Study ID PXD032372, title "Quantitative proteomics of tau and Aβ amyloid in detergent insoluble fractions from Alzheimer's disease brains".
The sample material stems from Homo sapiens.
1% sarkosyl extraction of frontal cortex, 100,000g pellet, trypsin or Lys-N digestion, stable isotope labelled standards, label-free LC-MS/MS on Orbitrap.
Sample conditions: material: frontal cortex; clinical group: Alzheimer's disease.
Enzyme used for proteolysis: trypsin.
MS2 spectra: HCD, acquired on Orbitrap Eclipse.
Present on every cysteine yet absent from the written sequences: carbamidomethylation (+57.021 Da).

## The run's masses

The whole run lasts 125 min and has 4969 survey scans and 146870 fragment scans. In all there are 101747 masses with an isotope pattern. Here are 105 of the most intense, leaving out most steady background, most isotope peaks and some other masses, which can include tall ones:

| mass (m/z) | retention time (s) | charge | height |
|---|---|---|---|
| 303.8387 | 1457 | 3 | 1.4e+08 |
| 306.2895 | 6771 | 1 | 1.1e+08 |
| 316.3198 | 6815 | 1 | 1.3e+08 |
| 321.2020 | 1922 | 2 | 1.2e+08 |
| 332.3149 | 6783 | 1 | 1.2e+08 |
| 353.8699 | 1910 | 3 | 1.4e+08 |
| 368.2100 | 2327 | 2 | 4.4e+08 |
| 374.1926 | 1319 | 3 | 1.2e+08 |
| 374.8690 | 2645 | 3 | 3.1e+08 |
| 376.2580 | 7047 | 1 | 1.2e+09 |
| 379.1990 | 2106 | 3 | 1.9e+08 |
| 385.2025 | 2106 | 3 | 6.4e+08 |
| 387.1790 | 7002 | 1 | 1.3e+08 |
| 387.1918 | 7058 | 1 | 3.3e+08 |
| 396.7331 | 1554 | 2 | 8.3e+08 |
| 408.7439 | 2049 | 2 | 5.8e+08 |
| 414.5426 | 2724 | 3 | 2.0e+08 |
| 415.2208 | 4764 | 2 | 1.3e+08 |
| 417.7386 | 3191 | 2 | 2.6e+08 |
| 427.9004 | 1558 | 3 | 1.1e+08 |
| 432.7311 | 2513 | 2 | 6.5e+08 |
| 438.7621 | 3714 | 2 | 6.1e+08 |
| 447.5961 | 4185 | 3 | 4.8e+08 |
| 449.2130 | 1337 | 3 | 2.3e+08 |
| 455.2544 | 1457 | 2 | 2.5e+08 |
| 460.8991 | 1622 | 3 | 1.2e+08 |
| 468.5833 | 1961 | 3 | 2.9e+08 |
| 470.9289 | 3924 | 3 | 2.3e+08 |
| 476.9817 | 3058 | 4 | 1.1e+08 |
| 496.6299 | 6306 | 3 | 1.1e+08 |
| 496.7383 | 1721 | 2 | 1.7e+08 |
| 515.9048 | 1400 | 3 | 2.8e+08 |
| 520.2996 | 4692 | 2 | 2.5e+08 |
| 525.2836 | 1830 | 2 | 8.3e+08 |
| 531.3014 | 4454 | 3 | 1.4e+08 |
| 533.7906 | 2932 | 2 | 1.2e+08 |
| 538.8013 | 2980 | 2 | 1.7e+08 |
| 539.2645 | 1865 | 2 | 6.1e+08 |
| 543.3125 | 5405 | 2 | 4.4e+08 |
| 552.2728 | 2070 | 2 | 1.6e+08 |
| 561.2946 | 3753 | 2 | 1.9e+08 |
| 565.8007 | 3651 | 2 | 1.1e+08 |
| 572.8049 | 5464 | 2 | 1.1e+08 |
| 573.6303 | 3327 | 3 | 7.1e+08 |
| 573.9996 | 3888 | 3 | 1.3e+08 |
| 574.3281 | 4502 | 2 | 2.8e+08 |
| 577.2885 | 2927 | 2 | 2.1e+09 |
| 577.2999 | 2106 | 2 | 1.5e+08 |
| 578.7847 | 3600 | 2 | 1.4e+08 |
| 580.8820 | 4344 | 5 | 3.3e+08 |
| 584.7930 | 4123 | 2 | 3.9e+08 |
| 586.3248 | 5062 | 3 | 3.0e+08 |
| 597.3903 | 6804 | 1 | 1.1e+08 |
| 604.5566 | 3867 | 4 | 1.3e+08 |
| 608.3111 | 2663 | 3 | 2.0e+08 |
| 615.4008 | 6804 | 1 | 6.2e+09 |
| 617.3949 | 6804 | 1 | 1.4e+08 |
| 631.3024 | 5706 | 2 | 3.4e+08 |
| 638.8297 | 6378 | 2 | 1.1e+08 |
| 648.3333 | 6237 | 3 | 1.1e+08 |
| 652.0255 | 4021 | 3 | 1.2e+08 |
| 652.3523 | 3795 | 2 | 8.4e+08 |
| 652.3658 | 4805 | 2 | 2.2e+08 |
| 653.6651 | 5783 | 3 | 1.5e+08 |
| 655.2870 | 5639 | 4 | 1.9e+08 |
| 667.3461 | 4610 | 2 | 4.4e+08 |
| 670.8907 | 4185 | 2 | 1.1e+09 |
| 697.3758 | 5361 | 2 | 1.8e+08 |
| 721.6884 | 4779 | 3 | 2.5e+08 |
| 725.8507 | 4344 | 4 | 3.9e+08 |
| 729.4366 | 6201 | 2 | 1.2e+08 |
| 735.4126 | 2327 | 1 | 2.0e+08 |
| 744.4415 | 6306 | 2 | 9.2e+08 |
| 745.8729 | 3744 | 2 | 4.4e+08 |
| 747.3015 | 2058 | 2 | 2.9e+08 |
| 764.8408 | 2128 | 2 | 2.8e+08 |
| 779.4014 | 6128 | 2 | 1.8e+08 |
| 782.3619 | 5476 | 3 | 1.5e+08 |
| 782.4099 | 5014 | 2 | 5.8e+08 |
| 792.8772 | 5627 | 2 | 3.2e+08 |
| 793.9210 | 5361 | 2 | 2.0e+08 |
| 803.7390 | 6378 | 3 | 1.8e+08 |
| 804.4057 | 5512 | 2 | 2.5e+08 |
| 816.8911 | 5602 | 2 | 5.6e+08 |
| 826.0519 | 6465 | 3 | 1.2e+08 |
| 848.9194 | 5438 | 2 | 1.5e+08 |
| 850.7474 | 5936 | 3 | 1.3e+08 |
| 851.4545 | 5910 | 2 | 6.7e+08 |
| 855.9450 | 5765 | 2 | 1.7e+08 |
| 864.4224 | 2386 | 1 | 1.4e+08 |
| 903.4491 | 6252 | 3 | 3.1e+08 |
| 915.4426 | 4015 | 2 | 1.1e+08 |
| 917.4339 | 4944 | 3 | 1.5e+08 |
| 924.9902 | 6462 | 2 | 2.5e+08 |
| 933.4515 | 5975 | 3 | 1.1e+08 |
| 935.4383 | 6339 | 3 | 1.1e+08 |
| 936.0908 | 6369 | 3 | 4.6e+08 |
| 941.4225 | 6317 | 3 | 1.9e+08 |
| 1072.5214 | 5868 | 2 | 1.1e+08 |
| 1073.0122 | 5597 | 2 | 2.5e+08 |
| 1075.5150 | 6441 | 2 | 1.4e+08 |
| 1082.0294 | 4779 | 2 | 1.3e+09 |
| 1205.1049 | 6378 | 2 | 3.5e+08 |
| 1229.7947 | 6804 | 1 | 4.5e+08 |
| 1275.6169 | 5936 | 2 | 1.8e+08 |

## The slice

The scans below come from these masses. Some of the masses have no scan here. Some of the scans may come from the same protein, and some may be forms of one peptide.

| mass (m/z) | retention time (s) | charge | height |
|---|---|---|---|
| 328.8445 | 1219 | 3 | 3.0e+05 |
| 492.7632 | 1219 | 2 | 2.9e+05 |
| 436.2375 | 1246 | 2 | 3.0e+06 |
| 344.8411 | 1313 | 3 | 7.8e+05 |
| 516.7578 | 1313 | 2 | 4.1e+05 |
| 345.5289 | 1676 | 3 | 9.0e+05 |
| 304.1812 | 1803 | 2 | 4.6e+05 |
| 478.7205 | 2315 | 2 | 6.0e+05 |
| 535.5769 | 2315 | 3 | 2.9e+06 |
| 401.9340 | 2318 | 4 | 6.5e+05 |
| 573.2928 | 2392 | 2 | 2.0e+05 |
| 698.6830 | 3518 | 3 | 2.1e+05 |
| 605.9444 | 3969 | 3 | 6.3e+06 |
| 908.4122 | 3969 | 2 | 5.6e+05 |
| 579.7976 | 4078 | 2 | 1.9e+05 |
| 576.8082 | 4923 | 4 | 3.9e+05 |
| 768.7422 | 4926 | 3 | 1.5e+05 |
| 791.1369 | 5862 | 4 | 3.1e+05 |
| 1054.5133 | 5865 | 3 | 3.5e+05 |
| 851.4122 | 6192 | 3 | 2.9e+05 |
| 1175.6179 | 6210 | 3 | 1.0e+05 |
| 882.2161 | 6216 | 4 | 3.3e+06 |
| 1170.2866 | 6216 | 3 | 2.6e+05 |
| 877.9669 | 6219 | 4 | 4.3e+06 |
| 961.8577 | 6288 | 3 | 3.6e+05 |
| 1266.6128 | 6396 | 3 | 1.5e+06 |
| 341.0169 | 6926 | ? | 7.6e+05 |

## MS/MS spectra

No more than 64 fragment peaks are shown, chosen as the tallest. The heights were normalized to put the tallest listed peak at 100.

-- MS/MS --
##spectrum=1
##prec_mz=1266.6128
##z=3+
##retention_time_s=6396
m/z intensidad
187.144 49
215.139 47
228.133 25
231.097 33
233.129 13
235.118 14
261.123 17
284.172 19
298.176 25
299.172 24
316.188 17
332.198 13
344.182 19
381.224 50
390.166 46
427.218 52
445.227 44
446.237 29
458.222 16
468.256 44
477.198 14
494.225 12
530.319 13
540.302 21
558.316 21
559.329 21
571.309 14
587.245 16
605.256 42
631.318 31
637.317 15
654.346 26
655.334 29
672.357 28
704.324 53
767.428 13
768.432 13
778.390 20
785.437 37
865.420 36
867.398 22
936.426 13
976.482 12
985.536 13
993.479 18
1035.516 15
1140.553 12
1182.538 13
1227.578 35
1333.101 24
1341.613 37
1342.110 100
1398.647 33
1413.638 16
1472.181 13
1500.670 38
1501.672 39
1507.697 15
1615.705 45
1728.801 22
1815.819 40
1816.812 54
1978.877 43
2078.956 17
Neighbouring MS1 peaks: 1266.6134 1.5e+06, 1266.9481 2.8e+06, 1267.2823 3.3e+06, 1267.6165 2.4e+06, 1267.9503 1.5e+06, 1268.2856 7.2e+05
Best candidate: TLTEINIAFLPYESQVYSLDSADSFQSFYSPHK (0.99)
Fragment assignments:
* 187.144 = a2
* 215.139 = b2
* 228.133 = IN internal
* 231.097 = TE internal
* 233.129 = PY-CO internal
* 235.118 = PH internal
* 261.123 = PY internal
* 284.172 = y2
* 298.176 = b3-H2O
* 299.172 = NIA internal
* 316.188 = b3
* 332.198 = IAF internal
* 344.182 = LTE internal
* 381.224 = y3
* 390.166 = PYE internal
* 427.218 = b4-H2O
* 445.227 = b4
* 446.237 = NIAF internal
* 458.222 = TEIN internal
* 468.256 = y4
* 477.198 = PYES internal
* 530.319 = a5
* 540.302 = b5-H2O
* 558.316 = b5
* 605.256 = PYESQ internal
* 631.318 = y5
* 654.346 = b6-H2O
* 655.334 = b6-NH3
* 672.357 = b6
* 704.324 = PYESQV internal
* 767.428 = b7-H2O
* 768.432 = b7-H2O+i
* 778.390 = y6
* 785.437 = b7
* 865.420 = y7
* 985.536 = b9-H2O
* 993.479 = y8
* 1140.553 = y9
* 1227.578 = y10
* 1333.101 = y23-NH3(2+)
* 1341.613 = y23(2+)
* 1342.110 = y23(2+)+i
* 1413.638 = y12
* 1500.670 = y13
* 1501.672 = y13+i
* 1615.705 = y14
* 1728.801 = y15
* 1815.819 = y16
* 1816.812 = y16+i
* 1978.877 = y17

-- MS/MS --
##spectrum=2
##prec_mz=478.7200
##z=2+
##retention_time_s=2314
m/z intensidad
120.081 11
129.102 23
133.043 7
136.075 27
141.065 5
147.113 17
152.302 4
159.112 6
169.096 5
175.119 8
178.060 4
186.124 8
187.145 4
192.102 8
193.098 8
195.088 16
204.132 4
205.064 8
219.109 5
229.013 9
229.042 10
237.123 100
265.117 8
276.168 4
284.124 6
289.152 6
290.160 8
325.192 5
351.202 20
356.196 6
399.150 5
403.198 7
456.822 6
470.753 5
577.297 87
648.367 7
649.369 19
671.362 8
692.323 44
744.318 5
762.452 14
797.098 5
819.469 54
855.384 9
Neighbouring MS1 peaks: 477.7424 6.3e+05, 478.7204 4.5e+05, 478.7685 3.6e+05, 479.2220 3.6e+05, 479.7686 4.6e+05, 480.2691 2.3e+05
Best candidate: TYDPEGFK (0.99)
Fragment assignments:
* 120.081 = immonium F
* 129.102 = y1-H2O
* 136.075 = immonium Y
* 147.113 = y1
* 237.123 = a2
* 265.117 = b2
* 276.168 = y2-H2O
* 284.124 = PEG internal
* 289.152 = y5(2+)
* 351.202 = y3
* 399.150 = DPEG internal
* 577.297 = y5
* 692.323 = y6
* 855.384 = y7

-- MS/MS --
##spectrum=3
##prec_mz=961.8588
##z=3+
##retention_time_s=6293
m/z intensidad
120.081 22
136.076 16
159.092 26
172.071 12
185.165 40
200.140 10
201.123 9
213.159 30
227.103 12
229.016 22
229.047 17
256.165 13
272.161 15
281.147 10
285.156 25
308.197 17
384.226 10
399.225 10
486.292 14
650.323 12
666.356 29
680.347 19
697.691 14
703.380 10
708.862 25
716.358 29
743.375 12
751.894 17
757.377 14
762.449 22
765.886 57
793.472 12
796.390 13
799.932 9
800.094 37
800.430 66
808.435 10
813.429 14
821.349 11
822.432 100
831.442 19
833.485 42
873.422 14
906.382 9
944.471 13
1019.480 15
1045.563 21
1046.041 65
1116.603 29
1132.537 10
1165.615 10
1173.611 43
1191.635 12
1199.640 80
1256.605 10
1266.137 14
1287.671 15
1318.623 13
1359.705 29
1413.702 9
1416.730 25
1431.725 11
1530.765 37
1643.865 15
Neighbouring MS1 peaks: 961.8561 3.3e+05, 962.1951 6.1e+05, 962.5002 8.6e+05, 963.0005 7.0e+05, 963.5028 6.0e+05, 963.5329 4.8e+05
Best candidate: SLALTPPLPPLPEASIYNTDHLALSPR (0.60)
Fragment assignments:
* 136.076 = immonium Y
* 201.123 = b2
* 272.161 = b3
* 486.292 = b5
* 793.472 = b8
* 1046.041 = y19(2+)
* 1199.640 = y22(2+)

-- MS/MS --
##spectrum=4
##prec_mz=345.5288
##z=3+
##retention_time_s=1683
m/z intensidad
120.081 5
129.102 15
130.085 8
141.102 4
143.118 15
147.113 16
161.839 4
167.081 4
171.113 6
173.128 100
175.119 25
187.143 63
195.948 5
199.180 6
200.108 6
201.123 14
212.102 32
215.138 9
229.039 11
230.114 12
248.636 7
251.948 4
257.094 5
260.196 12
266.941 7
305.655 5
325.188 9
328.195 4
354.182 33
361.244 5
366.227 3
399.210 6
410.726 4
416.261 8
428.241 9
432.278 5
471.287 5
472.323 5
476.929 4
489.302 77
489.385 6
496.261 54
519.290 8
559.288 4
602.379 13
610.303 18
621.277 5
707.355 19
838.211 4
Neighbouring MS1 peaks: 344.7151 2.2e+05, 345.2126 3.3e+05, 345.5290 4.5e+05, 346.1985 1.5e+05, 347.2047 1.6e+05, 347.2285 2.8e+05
Best candidate: TILPNPHSR (0.99)
Fragment assignments:
* 175.119 = y1
* 187.143 = a2
* 200.108 = y3(2+)
* 215.138 = b2
* 248.636 = y4(2+)
* 305.655 = y5(2+)
* 325.188 = LPN internal
* 354.182 = y6(2+)
* 399.210 = y3
* 410.726 = y7(2+)
* 496.261 = y4
* 610.303 = y5
* 707.355 = y6

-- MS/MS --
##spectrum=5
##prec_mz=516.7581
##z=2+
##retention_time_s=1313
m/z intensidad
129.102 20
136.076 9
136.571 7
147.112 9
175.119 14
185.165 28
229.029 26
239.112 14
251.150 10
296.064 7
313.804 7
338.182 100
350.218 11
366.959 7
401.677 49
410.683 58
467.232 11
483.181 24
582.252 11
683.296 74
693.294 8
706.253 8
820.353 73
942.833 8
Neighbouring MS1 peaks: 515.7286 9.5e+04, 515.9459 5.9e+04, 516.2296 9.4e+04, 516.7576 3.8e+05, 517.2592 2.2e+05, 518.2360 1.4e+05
Best candidate: VIHTEDYR (0.99)
Fragment assignments:
* 136.076 = immonium Y
* 175.119 = y1
* 185.165 = a2
* 239.112 = HT internal
* 251.150 = IH internal
* 338.182 = y2
* 350.218 = b3
* 401.677 = y6-H2O(2+)
* 410.683 = y6(2+)
* 483.181 = HTED internal
* 582.252 = y4
* 683.296 = y5
* 820.353 = y6

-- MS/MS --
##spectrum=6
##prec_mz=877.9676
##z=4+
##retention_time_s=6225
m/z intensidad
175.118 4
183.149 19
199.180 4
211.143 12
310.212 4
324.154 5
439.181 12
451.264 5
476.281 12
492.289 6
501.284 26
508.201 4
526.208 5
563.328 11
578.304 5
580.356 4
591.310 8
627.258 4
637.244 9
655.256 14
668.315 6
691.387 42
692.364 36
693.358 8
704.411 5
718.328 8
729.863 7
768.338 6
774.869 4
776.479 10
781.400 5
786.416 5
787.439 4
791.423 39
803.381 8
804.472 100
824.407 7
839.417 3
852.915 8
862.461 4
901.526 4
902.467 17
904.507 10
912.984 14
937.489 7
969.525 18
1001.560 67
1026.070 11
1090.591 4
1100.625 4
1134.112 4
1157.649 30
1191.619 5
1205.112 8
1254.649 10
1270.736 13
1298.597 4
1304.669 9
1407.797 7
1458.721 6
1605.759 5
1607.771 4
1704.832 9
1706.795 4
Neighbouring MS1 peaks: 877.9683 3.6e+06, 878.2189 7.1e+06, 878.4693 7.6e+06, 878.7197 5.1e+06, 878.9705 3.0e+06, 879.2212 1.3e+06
Best candidate: LIQHAQIPPEDSEIITNMAHLGVPIVTDSTLR (0.99)
Fragment assignments:
* 175.118 = y1
* 183.149 = IP-CO internal
* 199.180 = a2
* 211.143 = IP internal
* 310.212 = VPI internal
* 324.154 = PPE internal
* 439.181 = PPED internal
* 451.264 = b8(2+)
* 476.281 = y4
* 492.289 = b4
* 501.284 = y9(2+)
* 563.328 = b5
* 591.310 = y5
* 655.256 = PPEDSE internal
* 691.387 = b6
* 692.364 = y6
* 729.863 = b13(2+)
* 776.479 = a7
* 787.439 = b7-NH3
* 791.423 = y7
* 804.472 = b7
* 862.461 = y16(2+)
* 901.526 = b8
* 902.467 = y25(3+)
* 904.507 = y8
* 912.984 = y17(2+)
* 969.525 = y18(2+)
* 1001.560 = y9
* 1026.070 = y19(2+)
* 1090.591 = y20(2+)
* 1100.625 = y10
* 1134.112 = y21(2+)
* 1157.649 = y11
* 1191.619 = y22(2+)
* 1205.112 = b22(2+)
* 1254.649 = b23(2+)
* 1270.736 = y12
* 1304.669 = y24(2+)
* 1407.797 = y13
* 1458.721 = b13

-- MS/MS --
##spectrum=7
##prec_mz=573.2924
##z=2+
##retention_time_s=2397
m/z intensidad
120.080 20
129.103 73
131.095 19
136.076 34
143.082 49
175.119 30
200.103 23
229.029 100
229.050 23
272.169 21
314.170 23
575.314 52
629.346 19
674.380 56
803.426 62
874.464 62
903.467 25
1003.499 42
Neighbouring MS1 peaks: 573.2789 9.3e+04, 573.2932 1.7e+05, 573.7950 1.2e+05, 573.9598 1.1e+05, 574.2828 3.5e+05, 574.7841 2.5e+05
Best candidate: AAEAEVELSAR (0.99)
Fragment assignments:
* 143.082 = b2
* 175.119 = y1
* 575.314 = y5
* 674.380 = y6
* 803.426 = y7
* 874.464 = y8
* 1003.499 = y9

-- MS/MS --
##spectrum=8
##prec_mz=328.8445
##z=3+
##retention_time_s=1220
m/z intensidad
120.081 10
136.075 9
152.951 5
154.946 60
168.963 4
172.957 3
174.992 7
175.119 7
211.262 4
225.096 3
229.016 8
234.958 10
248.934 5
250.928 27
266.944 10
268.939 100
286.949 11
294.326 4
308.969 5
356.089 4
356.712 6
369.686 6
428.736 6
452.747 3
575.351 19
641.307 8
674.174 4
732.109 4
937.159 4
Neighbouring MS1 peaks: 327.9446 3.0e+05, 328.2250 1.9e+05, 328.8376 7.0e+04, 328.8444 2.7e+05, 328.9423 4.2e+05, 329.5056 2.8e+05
Best candidate: GAGSHSLTVR (0.90)
Fragment assignments:
* 175.119 = y1
* 356.712 = y6(2+)
* 428.736 = y8(2+)
* 575.351 = y5

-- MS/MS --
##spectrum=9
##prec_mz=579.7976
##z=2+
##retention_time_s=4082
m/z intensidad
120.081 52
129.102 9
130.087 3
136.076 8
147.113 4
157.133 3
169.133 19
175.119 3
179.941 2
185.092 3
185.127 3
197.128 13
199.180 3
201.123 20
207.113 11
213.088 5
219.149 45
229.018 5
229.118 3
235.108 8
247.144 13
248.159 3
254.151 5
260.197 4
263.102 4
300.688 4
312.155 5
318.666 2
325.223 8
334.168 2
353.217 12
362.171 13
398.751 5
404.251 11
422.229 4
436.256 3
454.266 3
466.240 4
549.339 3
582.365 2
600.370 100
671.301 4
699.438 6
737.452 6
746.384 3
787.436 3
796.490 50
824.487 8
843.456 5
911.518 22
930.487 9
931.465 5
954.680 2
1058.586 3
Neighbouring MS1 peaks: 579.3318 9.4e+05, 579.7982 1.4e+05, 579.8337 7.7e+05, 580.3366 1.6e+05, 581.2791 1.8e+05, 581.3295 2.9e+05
Best candidate: DISPEEIDLK (0.90)
Fragment assignments:
* 129.102 = y1-H2O
* 130.087 = y1-NH3
* 147.113 = y1
* 201.123 = a2
* 229.118 = b2
* 260.197 = y2
* 422.229 = y7(2+)
* 671.301 = b6
* 746.384 = y6
* 843.456 = y7
* 930.487 = y8
Probable co-eluting peptide: VFDPVPVGVTK (2+, m/z 579.33): b2 247.144, b3 362.171, y4 404.251, y6 600.370, y9 911.518, y10 1058.586

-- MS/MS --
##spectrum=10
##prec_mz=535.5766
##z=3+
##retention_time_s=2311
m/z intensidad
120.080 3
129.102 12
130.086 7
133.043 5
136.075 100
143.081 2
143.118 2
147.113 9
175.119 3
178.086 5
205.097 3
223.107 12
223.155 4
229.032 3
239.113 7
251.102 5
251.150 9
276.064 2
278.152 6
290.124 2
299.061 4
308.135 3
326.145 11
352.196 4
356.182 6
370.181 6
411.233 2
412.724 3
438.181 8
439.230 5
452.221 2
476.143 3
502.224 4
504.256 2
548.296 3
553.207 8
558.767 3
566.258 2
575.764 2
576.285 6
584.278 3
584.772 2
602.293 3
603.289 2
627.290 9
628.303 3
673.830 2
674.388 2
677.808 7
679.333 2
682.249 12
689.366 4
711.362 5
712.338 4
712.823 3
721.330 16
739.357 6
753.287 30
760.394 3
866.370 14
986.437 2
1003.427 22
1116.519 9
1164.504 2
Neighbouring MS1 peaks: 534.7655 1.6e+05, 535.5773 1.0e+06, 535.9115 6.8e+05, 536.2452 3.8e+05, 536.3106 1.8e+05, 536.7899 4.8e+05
Best candidate: YSTHLHLAEDCMK (0.99)
Fragment assignments:
* 129.102 = y1-H2O
* 130.086 = y1-NH3
* 133.043 = immonium C(cam)
* 136.075 = immonium Y
* 147.113 = y1
* 223.107 = a2
* 223.155 = HL-CO internal
* 239.113 = TH internal
* 251.102 = b2
* 251.150 = HL internal
* 276.064 = DC internal
* 278.152 = y2
* 308.135 = STH-H2O internal
* 326.145 = STH internal
* 352.196 = THL internal
* 370.181 = b6(2+)
* 438.181 = y3
* 439.230 = STHL internal
* 476.143 = AEDC internal
* 502.224 = y8(2+)
* 553.207 = y4
* 558.767 = y9(2+)
* 584.278 = b10(2+)
* 602.293 = b5
* 627.290 = y10(2+)
* 677.808 = y11(2+)
* 682.249 = y5
* 712.338 = y12-H2O(2+)
* 712.823 = y12-NH3(2+)
* 721.330 = y12(2+)
* 739.357 = b6
* 753.287 = y6
* 866.370 = y7
* 1003.427 = y8
* 1116.519 = y9

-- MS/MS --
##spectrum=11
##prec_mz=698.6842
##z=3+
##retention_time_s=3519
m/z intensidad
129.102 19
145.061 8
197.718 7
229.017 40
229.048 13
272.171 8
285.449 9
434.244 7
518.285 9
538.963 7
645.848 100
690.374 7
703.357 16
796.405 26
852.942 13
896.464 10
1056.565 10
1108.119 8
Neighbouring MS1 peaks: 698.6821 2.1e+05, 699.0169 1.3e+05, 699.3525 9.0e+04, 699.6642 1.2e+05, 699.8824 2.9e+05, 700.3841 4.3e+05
Best candidate: SGASSLWDPASPAPTSGPRPR (0.90)
Fragment assignments:
* 145.061 = b2
* 272.171 = y2
* 434.244 = y8(2+)
* 518.285 = y10(2+)
* 645.848 = y13(2+)
* 703.357 = y14(2+)
* 796.405 = y15(2+)
* 852.942 = y16(2+)
* 896.464 = y17(2+)

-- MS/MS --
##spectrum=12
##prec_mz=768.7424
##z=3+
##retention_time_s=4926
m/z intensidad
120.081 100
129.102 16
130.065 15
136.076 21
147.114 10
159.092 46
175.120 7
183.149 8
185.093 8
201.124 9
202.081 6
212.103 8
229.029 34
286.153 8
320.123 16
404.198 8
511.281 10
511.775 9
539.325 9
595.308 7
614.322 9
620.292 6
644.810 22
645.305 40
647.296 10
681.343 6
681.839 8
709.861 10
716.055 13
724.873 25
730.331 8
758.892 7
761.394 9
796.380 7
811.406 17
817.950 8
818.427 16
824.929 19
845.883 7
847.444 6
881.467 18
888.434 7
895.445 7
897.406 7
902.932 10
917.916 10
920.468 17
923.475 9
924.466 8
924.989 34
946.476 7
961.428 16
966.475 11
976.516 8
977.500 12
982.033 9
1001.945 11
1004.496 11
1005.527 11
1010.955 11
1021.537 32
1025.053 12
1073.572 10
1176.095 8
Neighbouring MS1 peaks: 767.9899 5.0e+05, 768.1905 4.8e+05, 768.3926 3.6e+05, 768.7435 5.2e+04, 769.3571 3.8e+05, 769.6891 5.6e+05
Best candidate: ASPSLSLSLPHLSWSDRPTPR (0.90)
Fragment assignments:
* 159.092 = immonium W
* 175.120 = y1
* 716.055 = y19(3+)
* 724.873 = y12(2+)
* 811.406 = y7-NH3
* 824.929 = y14(2+)
* 881.467 = y15(2+)
* 924.989 = y16(2+)
* 1025.053 = y18(2+)
* 1073.572 = y19(2+)

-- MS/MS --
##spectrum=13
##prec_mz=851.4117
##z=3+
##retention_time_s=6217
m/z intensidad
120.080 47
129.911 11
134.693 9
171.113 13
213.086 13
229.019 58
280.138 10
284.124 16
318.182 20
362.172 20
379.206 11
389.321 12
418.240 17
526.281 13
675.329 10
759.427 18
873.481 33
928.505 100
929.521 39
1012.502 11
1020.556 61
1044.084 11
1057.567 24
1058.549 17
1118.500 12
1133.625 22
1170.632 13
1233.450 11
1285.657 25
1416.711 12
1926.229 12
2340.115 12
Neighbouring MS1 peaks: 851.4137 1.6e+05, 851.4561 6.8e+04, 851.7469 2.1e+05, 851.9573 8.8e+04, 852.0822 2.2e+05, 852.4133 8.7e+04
Best candidate: AAHVFFTDSCPDALFNELVK[Formyl]SR (0.35)
Fragment assignments:
* 120.080 = immonium F
* 280.138 = b3
* 284.124 = PDA internal
* 379.206 = b4
* 418.240 = y3
* 526.281 = b5
* 759.427 = y6
* 873.481 = y7
* 1020.556 = y8
* 1133.625 = y9

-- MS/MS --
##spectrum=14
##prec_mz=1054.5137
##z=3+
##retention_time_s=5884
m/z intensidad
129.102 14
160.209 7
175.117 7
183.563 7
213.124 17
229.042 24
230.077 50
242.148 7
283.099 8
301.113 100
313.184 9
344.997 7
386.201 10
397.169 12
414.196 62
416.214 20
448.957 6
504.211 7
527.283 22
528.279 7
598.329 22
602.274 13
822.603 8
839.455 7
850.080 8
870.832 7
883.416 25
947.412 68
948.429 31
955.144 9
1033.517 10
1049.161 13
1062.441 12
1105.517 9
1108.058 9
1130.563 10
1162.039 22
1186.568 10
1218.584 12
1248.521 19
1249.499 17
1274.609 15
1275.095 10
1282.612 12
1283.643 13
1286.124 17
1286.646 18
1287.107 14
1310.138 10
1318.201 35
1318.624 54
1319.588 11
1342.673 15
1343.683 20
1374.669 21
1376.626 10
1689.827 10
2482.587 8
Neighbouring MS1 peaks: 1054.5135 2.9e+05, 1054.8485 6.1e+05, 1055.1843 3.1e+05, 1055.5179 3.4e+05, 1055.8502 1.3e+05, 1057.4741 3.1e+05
Best candidate: DNALLAQLIQDKLDAYKADDPTM[Oxidation]GEGPDK (0.99)
Fragment assignments:
* 129.102 = y1-H2O
* 230.077 = b2
* 242.148 = QL internal
* 283.099 = b3-H2O
* 301.113 = b3
* 313.184 = LAQ internal
* 386.201 = a4
* 397.169 = b4-NH3
* 414.196 = b4
* 416.214 = y4
* 527.283 = b5
* 602.274 = y6
* 839.455 = b8
* 883.416 = y9-CH4SO
* 947.412 = y9
* 1062.441 = y10
* 1108.058 = b20(2+)
* 1162.039 = y21(2+)
* 1218.584 = y22(2+)
* 1248.521 = y12
* 1282.612 = y23(2+)
* 1342.673 = y25-CH4SO(2+)
* 1374.669 = y25(2+)

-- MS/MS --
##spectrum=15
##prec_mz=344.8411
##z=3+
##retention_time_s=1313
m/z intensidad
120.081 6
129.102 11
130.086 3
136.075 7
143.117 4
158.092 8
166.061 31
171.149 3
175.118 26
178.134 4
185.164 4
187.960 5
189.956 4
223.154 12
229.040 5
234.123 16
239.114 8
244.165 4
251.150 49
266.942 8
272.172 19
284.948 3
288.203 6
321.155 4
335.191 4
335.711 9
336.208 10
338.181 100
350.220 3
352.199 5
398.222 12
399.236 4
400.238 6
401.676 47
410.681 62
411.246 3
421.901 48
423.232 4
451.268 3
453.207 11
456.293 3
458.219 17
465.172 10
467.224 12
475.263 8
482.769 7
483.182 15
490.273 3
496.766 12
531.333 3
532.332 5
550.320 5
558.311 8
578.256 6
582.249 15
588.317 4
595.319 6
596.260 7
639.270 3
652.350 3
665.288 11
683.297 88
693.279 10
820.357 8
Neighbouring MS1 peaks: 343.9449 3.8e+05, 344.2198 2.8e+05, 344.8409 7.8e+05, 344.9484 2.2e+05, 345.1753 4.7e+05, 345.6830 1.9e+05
The same neutral mass as scan 5, in a different charge state and at about the same time. The peaks in common include that scan's b3, y1, y2, y4, y5, y6 and y6(2+).
Best candidate: VIHTEDYR (0.99)
Fragment assignments:
* 136.075 = immonium Y
* 158.092 = y1-NH3
* 175.118 = y1
* 185.164 = a2
* 223.154 = IH-CO internal
* 239.114 = HT internal
* 251.150 = IH internal
* 321.155 = y2-NH3
* 338.181 = y2
* 350.220 = b3
* 352.199 = IHT internal
* 401.676 = y6-H2O(2+)
* 410.681 = y6(2+)
* 451.268 = b4
* 453.207 = y3
* 458.219 = y7-H2O(2+)
* 467.224 = y7(2+)
* 483.182 = HTED internal
* 582.249 = y4
* 665.288 = y5-H2O
* 683.297 = y5
* 820.357 = y6

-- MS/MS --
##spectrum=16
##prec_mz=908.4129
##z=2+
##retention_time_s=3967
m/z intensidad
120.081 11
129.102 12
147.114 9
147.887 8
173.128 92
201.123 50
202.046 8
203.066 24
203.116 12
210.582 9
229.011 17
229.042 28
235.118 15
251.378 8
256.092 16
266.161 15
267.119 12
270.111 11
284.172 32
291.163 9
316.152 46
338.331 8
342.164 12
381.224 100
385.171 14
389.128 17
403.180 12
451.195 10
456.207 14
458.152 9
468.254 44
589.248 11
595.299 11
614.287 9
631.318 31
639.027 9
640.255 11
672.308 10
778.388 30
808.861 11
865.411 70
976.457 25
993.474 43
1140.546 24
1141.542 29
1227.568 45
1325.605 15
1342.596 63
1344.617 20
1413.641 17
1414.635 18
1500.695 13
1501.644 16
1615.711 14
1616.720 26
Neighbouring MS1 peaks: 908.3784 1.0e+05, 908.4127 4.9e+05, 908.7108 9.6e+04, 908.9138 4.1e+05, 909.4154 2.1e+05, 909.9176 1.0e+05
Compared with scan 1, this peptide measures about 1982.01 Da lighter. Shared peaks include scan 1's y6, y7, y8, y9, y10, y12, y13 and y14.
Best candidate: SLDSADSFQSFYSPHK (0.99)
Fragment assignments:
* 120.081 = immonium F
* 129.102 = y1-H2O
* 147.114 = y1
* 173.128 = a2
* 201.123 = b2
* 203.066 = DS internal
* 235.118 = PH internal
* 266.161 = y2-H2O
* 284.172 = y2
* 316.152 = b3
* 381.224 = y3
* 385.171 = b4-H2O
* 389.128 = DSAD internal
* 403.180 = b4
* 456.207 = b5-H2O
* 468.254 = y4
* 589.248 = b6
* 614.287 = y10(2+)
* 631.318 = y5
* 778.388 = y6
* 865.411 = y7
* 976.457 = y8-NH3
* 993.474 = y8
* 1140.546 = y9
* 1141.542 = y9+i
* 1227.568 = y10
* 1325.605 = y11-NH3
* 1342.596 = y11
* 1413.641 = y12
* 1414.635 = y12+i
* 1500.695 = y13
* 1615.711 = y14
* 1616.720 = y14+i

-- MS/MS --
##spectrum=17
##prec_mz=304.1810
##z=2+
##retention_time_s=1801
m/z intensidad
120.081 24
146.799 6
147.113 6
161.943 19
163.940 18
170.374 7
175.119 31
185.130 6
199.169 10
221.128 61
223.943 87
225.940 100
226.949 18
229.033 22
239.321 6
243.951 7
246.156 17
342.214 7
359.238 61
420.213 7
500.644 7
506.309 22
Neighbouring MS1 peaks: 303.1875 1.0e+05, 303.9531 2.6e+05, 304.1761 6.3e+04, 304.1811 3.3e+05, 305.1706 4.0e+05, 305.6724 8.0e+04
Best candidate: unknown

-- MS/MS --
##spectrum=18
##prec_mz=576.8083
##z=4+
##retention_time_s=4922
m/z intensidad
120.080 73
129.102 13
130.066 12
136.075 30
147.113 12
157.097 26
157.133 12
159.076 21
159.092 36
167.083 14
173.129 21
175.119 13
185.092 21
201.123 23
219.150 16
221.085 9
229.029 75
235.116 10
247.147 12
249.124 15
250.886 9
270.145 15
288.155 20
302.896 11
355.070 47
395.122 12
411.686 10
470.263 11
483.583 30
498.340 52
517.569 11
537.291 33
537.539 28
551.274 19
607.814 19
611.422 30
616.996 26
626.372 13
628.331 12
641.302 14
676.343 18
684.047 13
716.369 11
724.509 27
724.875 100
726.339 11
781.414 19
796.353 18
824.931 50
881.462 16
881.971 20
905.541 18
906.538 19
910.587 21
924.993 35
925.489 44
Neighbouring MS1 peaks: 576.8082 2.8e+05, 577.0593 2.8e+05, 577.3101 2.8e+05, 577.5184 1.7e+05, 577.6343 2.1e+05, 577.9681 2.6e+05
The same neutral mass as scan 12, at another charge and at about the same time. Shared peaks include scan 12's y1, y12(2+), y14(2+) and y16(2+).
Best candidate: ASPSLSLSLPHLSWSDRPTPR (0.99)
Fragment assignments:
* 159.076 = b2
* 159.092 = immonium W
* 175.119 = y1
* 270.145 = SLS-H2O internal
* 288.155 = SLS internal
* 483.583 = y12(3+)
* 537.291 = y19(4+)
* 537.539 = y19(4+)+i
* 551.274 = y9(2+)
* 607.814 = y10(2+)
* 616.996 = y16(3+)
* 626.372 = y5
* 676.343 = y11(2+)
* 724.875 = y12(2+)
* 781.414 = y13(2+)
* 824.931 = y14(2+)
* 924.993 = y16(2+)
* 925.489 = y16(2+)+i

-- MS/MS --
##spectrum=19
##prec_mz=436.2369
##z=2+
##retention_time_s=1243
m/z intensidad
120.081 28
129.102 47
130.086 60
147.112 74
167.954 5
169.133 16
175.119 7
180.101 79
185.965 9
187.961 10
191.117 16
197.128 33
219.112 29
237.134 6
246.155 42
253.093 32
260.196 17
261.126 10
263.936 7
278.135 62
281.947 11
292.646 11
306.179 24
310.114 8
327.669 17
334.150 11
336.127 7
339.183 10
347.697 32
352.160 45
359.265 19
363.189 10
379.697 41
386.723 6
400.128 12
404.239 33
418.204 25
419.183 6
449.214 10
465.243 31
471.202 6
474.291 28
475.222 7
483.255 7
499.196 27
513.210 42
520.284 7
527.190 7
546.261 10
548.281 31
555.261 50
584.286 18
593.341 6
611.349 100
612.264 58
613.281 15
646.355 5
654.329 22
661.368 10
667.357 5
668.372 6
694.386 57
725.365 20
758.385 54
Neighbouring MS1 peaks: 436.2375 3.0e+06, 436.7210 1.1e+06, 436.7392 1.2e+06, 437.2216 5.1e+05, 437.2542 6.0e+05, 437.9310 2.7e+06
Best candidate: IM[Oxidation]HDVIK (0.99)
Fragment assignments:
* 129.102 = y1-H2O
* 130.086 = y1-NH3
* 147.112 = y1
* 197.128 = b2-CH4SO
* 260.196 = y2
* 261.126 = b2
* 306.179 = y5(2+)
* 347.697 = y6-CH4SO(2+)
* 352.160 = HDV internal
* 359.265 = y3
* 363.189 = b6(2+)
* 379.697 = y6(2+)
* 400.128 = M[Oxidation]HD internal
* 404.239 = precursor-CH4SO(2+)
* 449.214 = b4-CH4SO
* 465.243 = HDVI internal
* 474.291 = y4
* 499.196 = M[Oxidation]HDV internal
* 513.210 = b4
* 548.281 = b5-CH4SO
* 593.341 = y5-H2O
* 611.349 = y5
* 661.368 = b6-CH4SO
* 694.386 = y6-CH4SO
* 725.365 = b6
* 758.385 = y6

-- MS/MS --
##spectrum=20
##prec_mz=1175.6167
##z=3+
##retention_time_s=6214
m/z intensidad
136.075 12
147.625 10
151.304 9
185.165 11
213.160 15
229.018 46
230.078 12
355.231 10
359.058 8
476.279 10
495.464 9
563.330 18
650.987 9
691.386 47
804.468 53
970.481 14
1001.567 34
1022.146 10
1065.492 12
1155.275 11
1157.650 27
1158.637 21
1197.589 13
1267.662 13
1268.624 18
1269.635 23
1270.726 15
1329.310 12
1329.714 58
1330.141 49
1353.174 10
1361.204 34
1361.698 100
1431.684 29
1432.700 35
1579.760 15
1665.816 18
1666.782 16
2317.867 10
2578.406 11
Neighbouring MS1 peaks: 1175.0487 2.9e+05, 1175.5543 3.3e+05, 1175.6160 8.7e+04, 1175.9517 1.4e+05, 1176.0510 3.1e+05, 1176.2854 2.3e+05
Compared with scan 6, this peptide measures about 15.99 Da heavier. Recurring here: that scan's b5, b6, b7, y4, y9, y11 and y12.
Best candidate: LIQHAQIPPEDSEIITNM[Oxidation]AHLGVPIVTDSTLR (0.90)
Fragment assignments:
* 355.231 = b3
* 476.279 = y4
* 563.330 = b5
* 691.386 = b6
* 804.468 = b7
* 1001.567 = y9
* 1157.650 = y11
* 1270.726 = y12
* 1361.204 = y25(2+)
* 1361.698 = y25(2+)+i

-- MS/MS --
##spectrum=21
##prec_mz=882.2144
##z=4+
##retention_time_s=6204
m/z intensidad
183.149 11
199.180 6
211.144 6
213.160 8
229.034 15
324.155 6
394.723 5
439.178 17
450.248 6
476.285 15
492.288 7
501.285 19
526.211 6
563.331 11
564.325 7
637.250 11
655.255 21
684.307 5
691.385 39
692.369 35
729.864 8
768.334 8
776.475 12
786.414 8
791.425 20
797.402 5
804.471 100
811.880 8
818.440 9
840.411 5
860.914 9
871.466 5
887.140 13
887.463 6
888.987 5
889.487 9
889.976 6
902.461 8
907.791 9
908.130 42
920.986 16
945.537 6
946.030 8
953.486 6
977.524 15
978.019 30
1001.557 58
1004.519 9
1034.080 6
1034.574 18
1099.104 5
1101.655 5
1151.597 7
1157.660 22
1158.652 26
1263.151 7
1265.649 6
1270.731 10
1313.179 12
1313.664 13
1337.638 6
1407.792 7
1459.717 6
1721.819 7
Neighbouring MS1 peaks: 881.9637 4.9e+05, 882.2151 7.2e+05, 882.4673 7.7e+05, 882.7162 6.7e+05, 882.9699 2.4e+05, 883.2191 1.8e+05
Best candidate: LIQHAQIPPEDSEIITNM[Oxidation]AHLGVPIVTDSTLR with an M+1 precursor (0.85)
Fragment assignments:
* 183.149 = IP-CO internal
* 199.180 = a2
* 211.144 = IP internal
* 213.160 = IV internal
* 324.155 = PPE internal
* 439.178 = PPED internal
* 450.248 = IQHA internal
* 476.285 = y4
* 492.288 = b4
* 501.285 = y9(2+)
* 526.211 = PPEDS internal
* 563.331 = b5
* 564.325 = b10(2+)
* 655.255 = PPEDSE internal
* 691.385 = b6
* 692.369 = y6
* 729.864 = b13(2+)
* 776.475 = a7
* 786.414 = b14(2+)
* 791.425 = y7
* 804.471 = b7
* 888.987 = y17-CH4SO(2+)
* 889.487 = y17-CH4SO(2+)+i
* 907.791 = y25(3+)
* 908.130 = y25(3+)+i
* 920.986 = y17(2+)
* 977.524 = y18(2+)
* 978.019 = y18(2+)+i
* 1001.557 = y9
* 1034.080 = y19(2+)
* 1034.574 = y19(2+)+i
* 1157.660 = y11
* 1270.731 = y12
* 1407.792 = y13

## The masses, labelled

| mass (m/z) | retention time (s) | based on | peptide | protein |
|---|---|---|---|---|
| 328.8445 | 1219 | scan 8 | GAGSHSLTVR | PTPN5 |
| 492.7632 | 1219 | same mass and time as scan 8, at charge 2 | GAGSHSLTVR | PTPN5 |
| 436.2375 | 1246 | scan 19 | IM[Oxidation]HDVIK | STXBP1 |
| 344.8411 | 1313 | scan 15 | VIHTEDYR | PTPN5 |
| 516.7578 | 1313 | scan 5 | VIHTEDYR | PTPN5 |
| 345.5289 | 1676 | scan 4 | TILPNPHSR | PTPN5 |
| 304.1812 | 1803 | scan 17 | unknown | - |
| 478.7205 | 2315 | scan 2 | TYDPEGFK | NUDT11 (or a close relative) |
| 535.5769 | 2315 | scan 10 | YSTHLHLAEDCMK | STXBP1 |
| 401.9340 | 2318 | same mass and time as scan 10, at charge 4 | YSTHLHLAEDCMK | STXBP1 |
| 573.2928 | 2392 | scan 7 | AAEAEVELSAR | ALDH16A1 |
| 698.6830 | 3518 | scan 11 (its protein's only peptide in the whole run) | SGASSLWDPASPAPTSGPRPR | PHF1 (rests on one peptide) |
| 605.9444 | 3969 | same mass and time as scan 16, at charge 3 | SLDSADSFQSFYSPHK | STXBP1 |
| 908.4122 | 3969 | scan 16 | SLDSADSFQSFYSPHK | STXBP1 |
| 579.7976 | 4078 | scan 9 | DISPEEIDLK | SORBS1 |
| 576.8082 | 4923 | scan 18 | ASPSLSLSLPHLSWSDRPTPR | SORBS1 |
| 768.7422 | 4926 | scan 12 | ASPSLSLSLPHLSWSDRPTPR | SORBS1 |
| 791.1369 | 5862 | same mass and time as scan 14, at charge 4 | DNALLAQLIQDKLDAYKADDPTM[Oxidation]GEGPDK | STXBP1 |
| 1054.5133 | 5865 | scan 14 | DNALLAQLIQDKLDAYKADDPTM[Oxidation]GEGPDK | STXBP1 |
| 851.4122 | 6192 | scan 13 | AAHVFFTDSCPDALFNELVK[Formyl]SR (only a guess) | STXBP1, if the peptide is right |
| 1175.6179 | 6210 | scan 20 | LIQHAQIPPEDSEIITNM[Oxidation]AHLGVPIVTDSTLR | STXBP1 |
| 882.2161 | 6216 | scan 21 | LIQHAQIPPEDSEIITNM[Oxidation]AHLGVPIVTDSTLR with an M+1 precursor | STXBP1 |
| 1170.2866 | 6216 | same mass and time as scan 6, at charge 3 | LIQHAQIPPEDSEIITNMAHLGVPIVTDSTLR | STXBP1 |
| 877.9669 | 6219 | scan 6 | LIQHAQIPPEDSEIITNMAHLGVPIVTDSTLR | STXBP1 |
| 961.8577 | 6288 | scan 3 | SLALTPPLPPLPEASIYNTDHLALSPR (uncertain) | SORBS1, if the peptide is right |
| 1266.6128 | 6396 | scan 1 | TLTEINIAFLPYESQVYSLDSADSFQSFYSPHK | STXBP1 |
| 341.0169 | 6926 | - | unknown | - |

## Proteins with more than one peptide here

- Scans 1, 6, 10, 14, 16, 19, 20 and 21: 6 peptides of Syntaxin-binding protein 1 (STXBP1, P61764). These scans cover residues 14-20, 129-161, 197-225, 344-356 and 426-457 of its 594 residues. Scan 13 may belong here too.
- Scans 4, 5, 8 and 15: 3 peptides of Tyrosine-protein phosphatase non-receptor type 5 (PTPN5, P54829). These scans cover residues 76-85, 330-338 and 429-436 of its 565 residues.
- Scans 9, 12 and 18: 2 peptides of Sorbin and SH3 domain-containing protein 1 (SORBS1, Q9BX66). These scans cover residues 554-563 and 1027-1047 of its 1292 residues. Scan 3 may belong here too.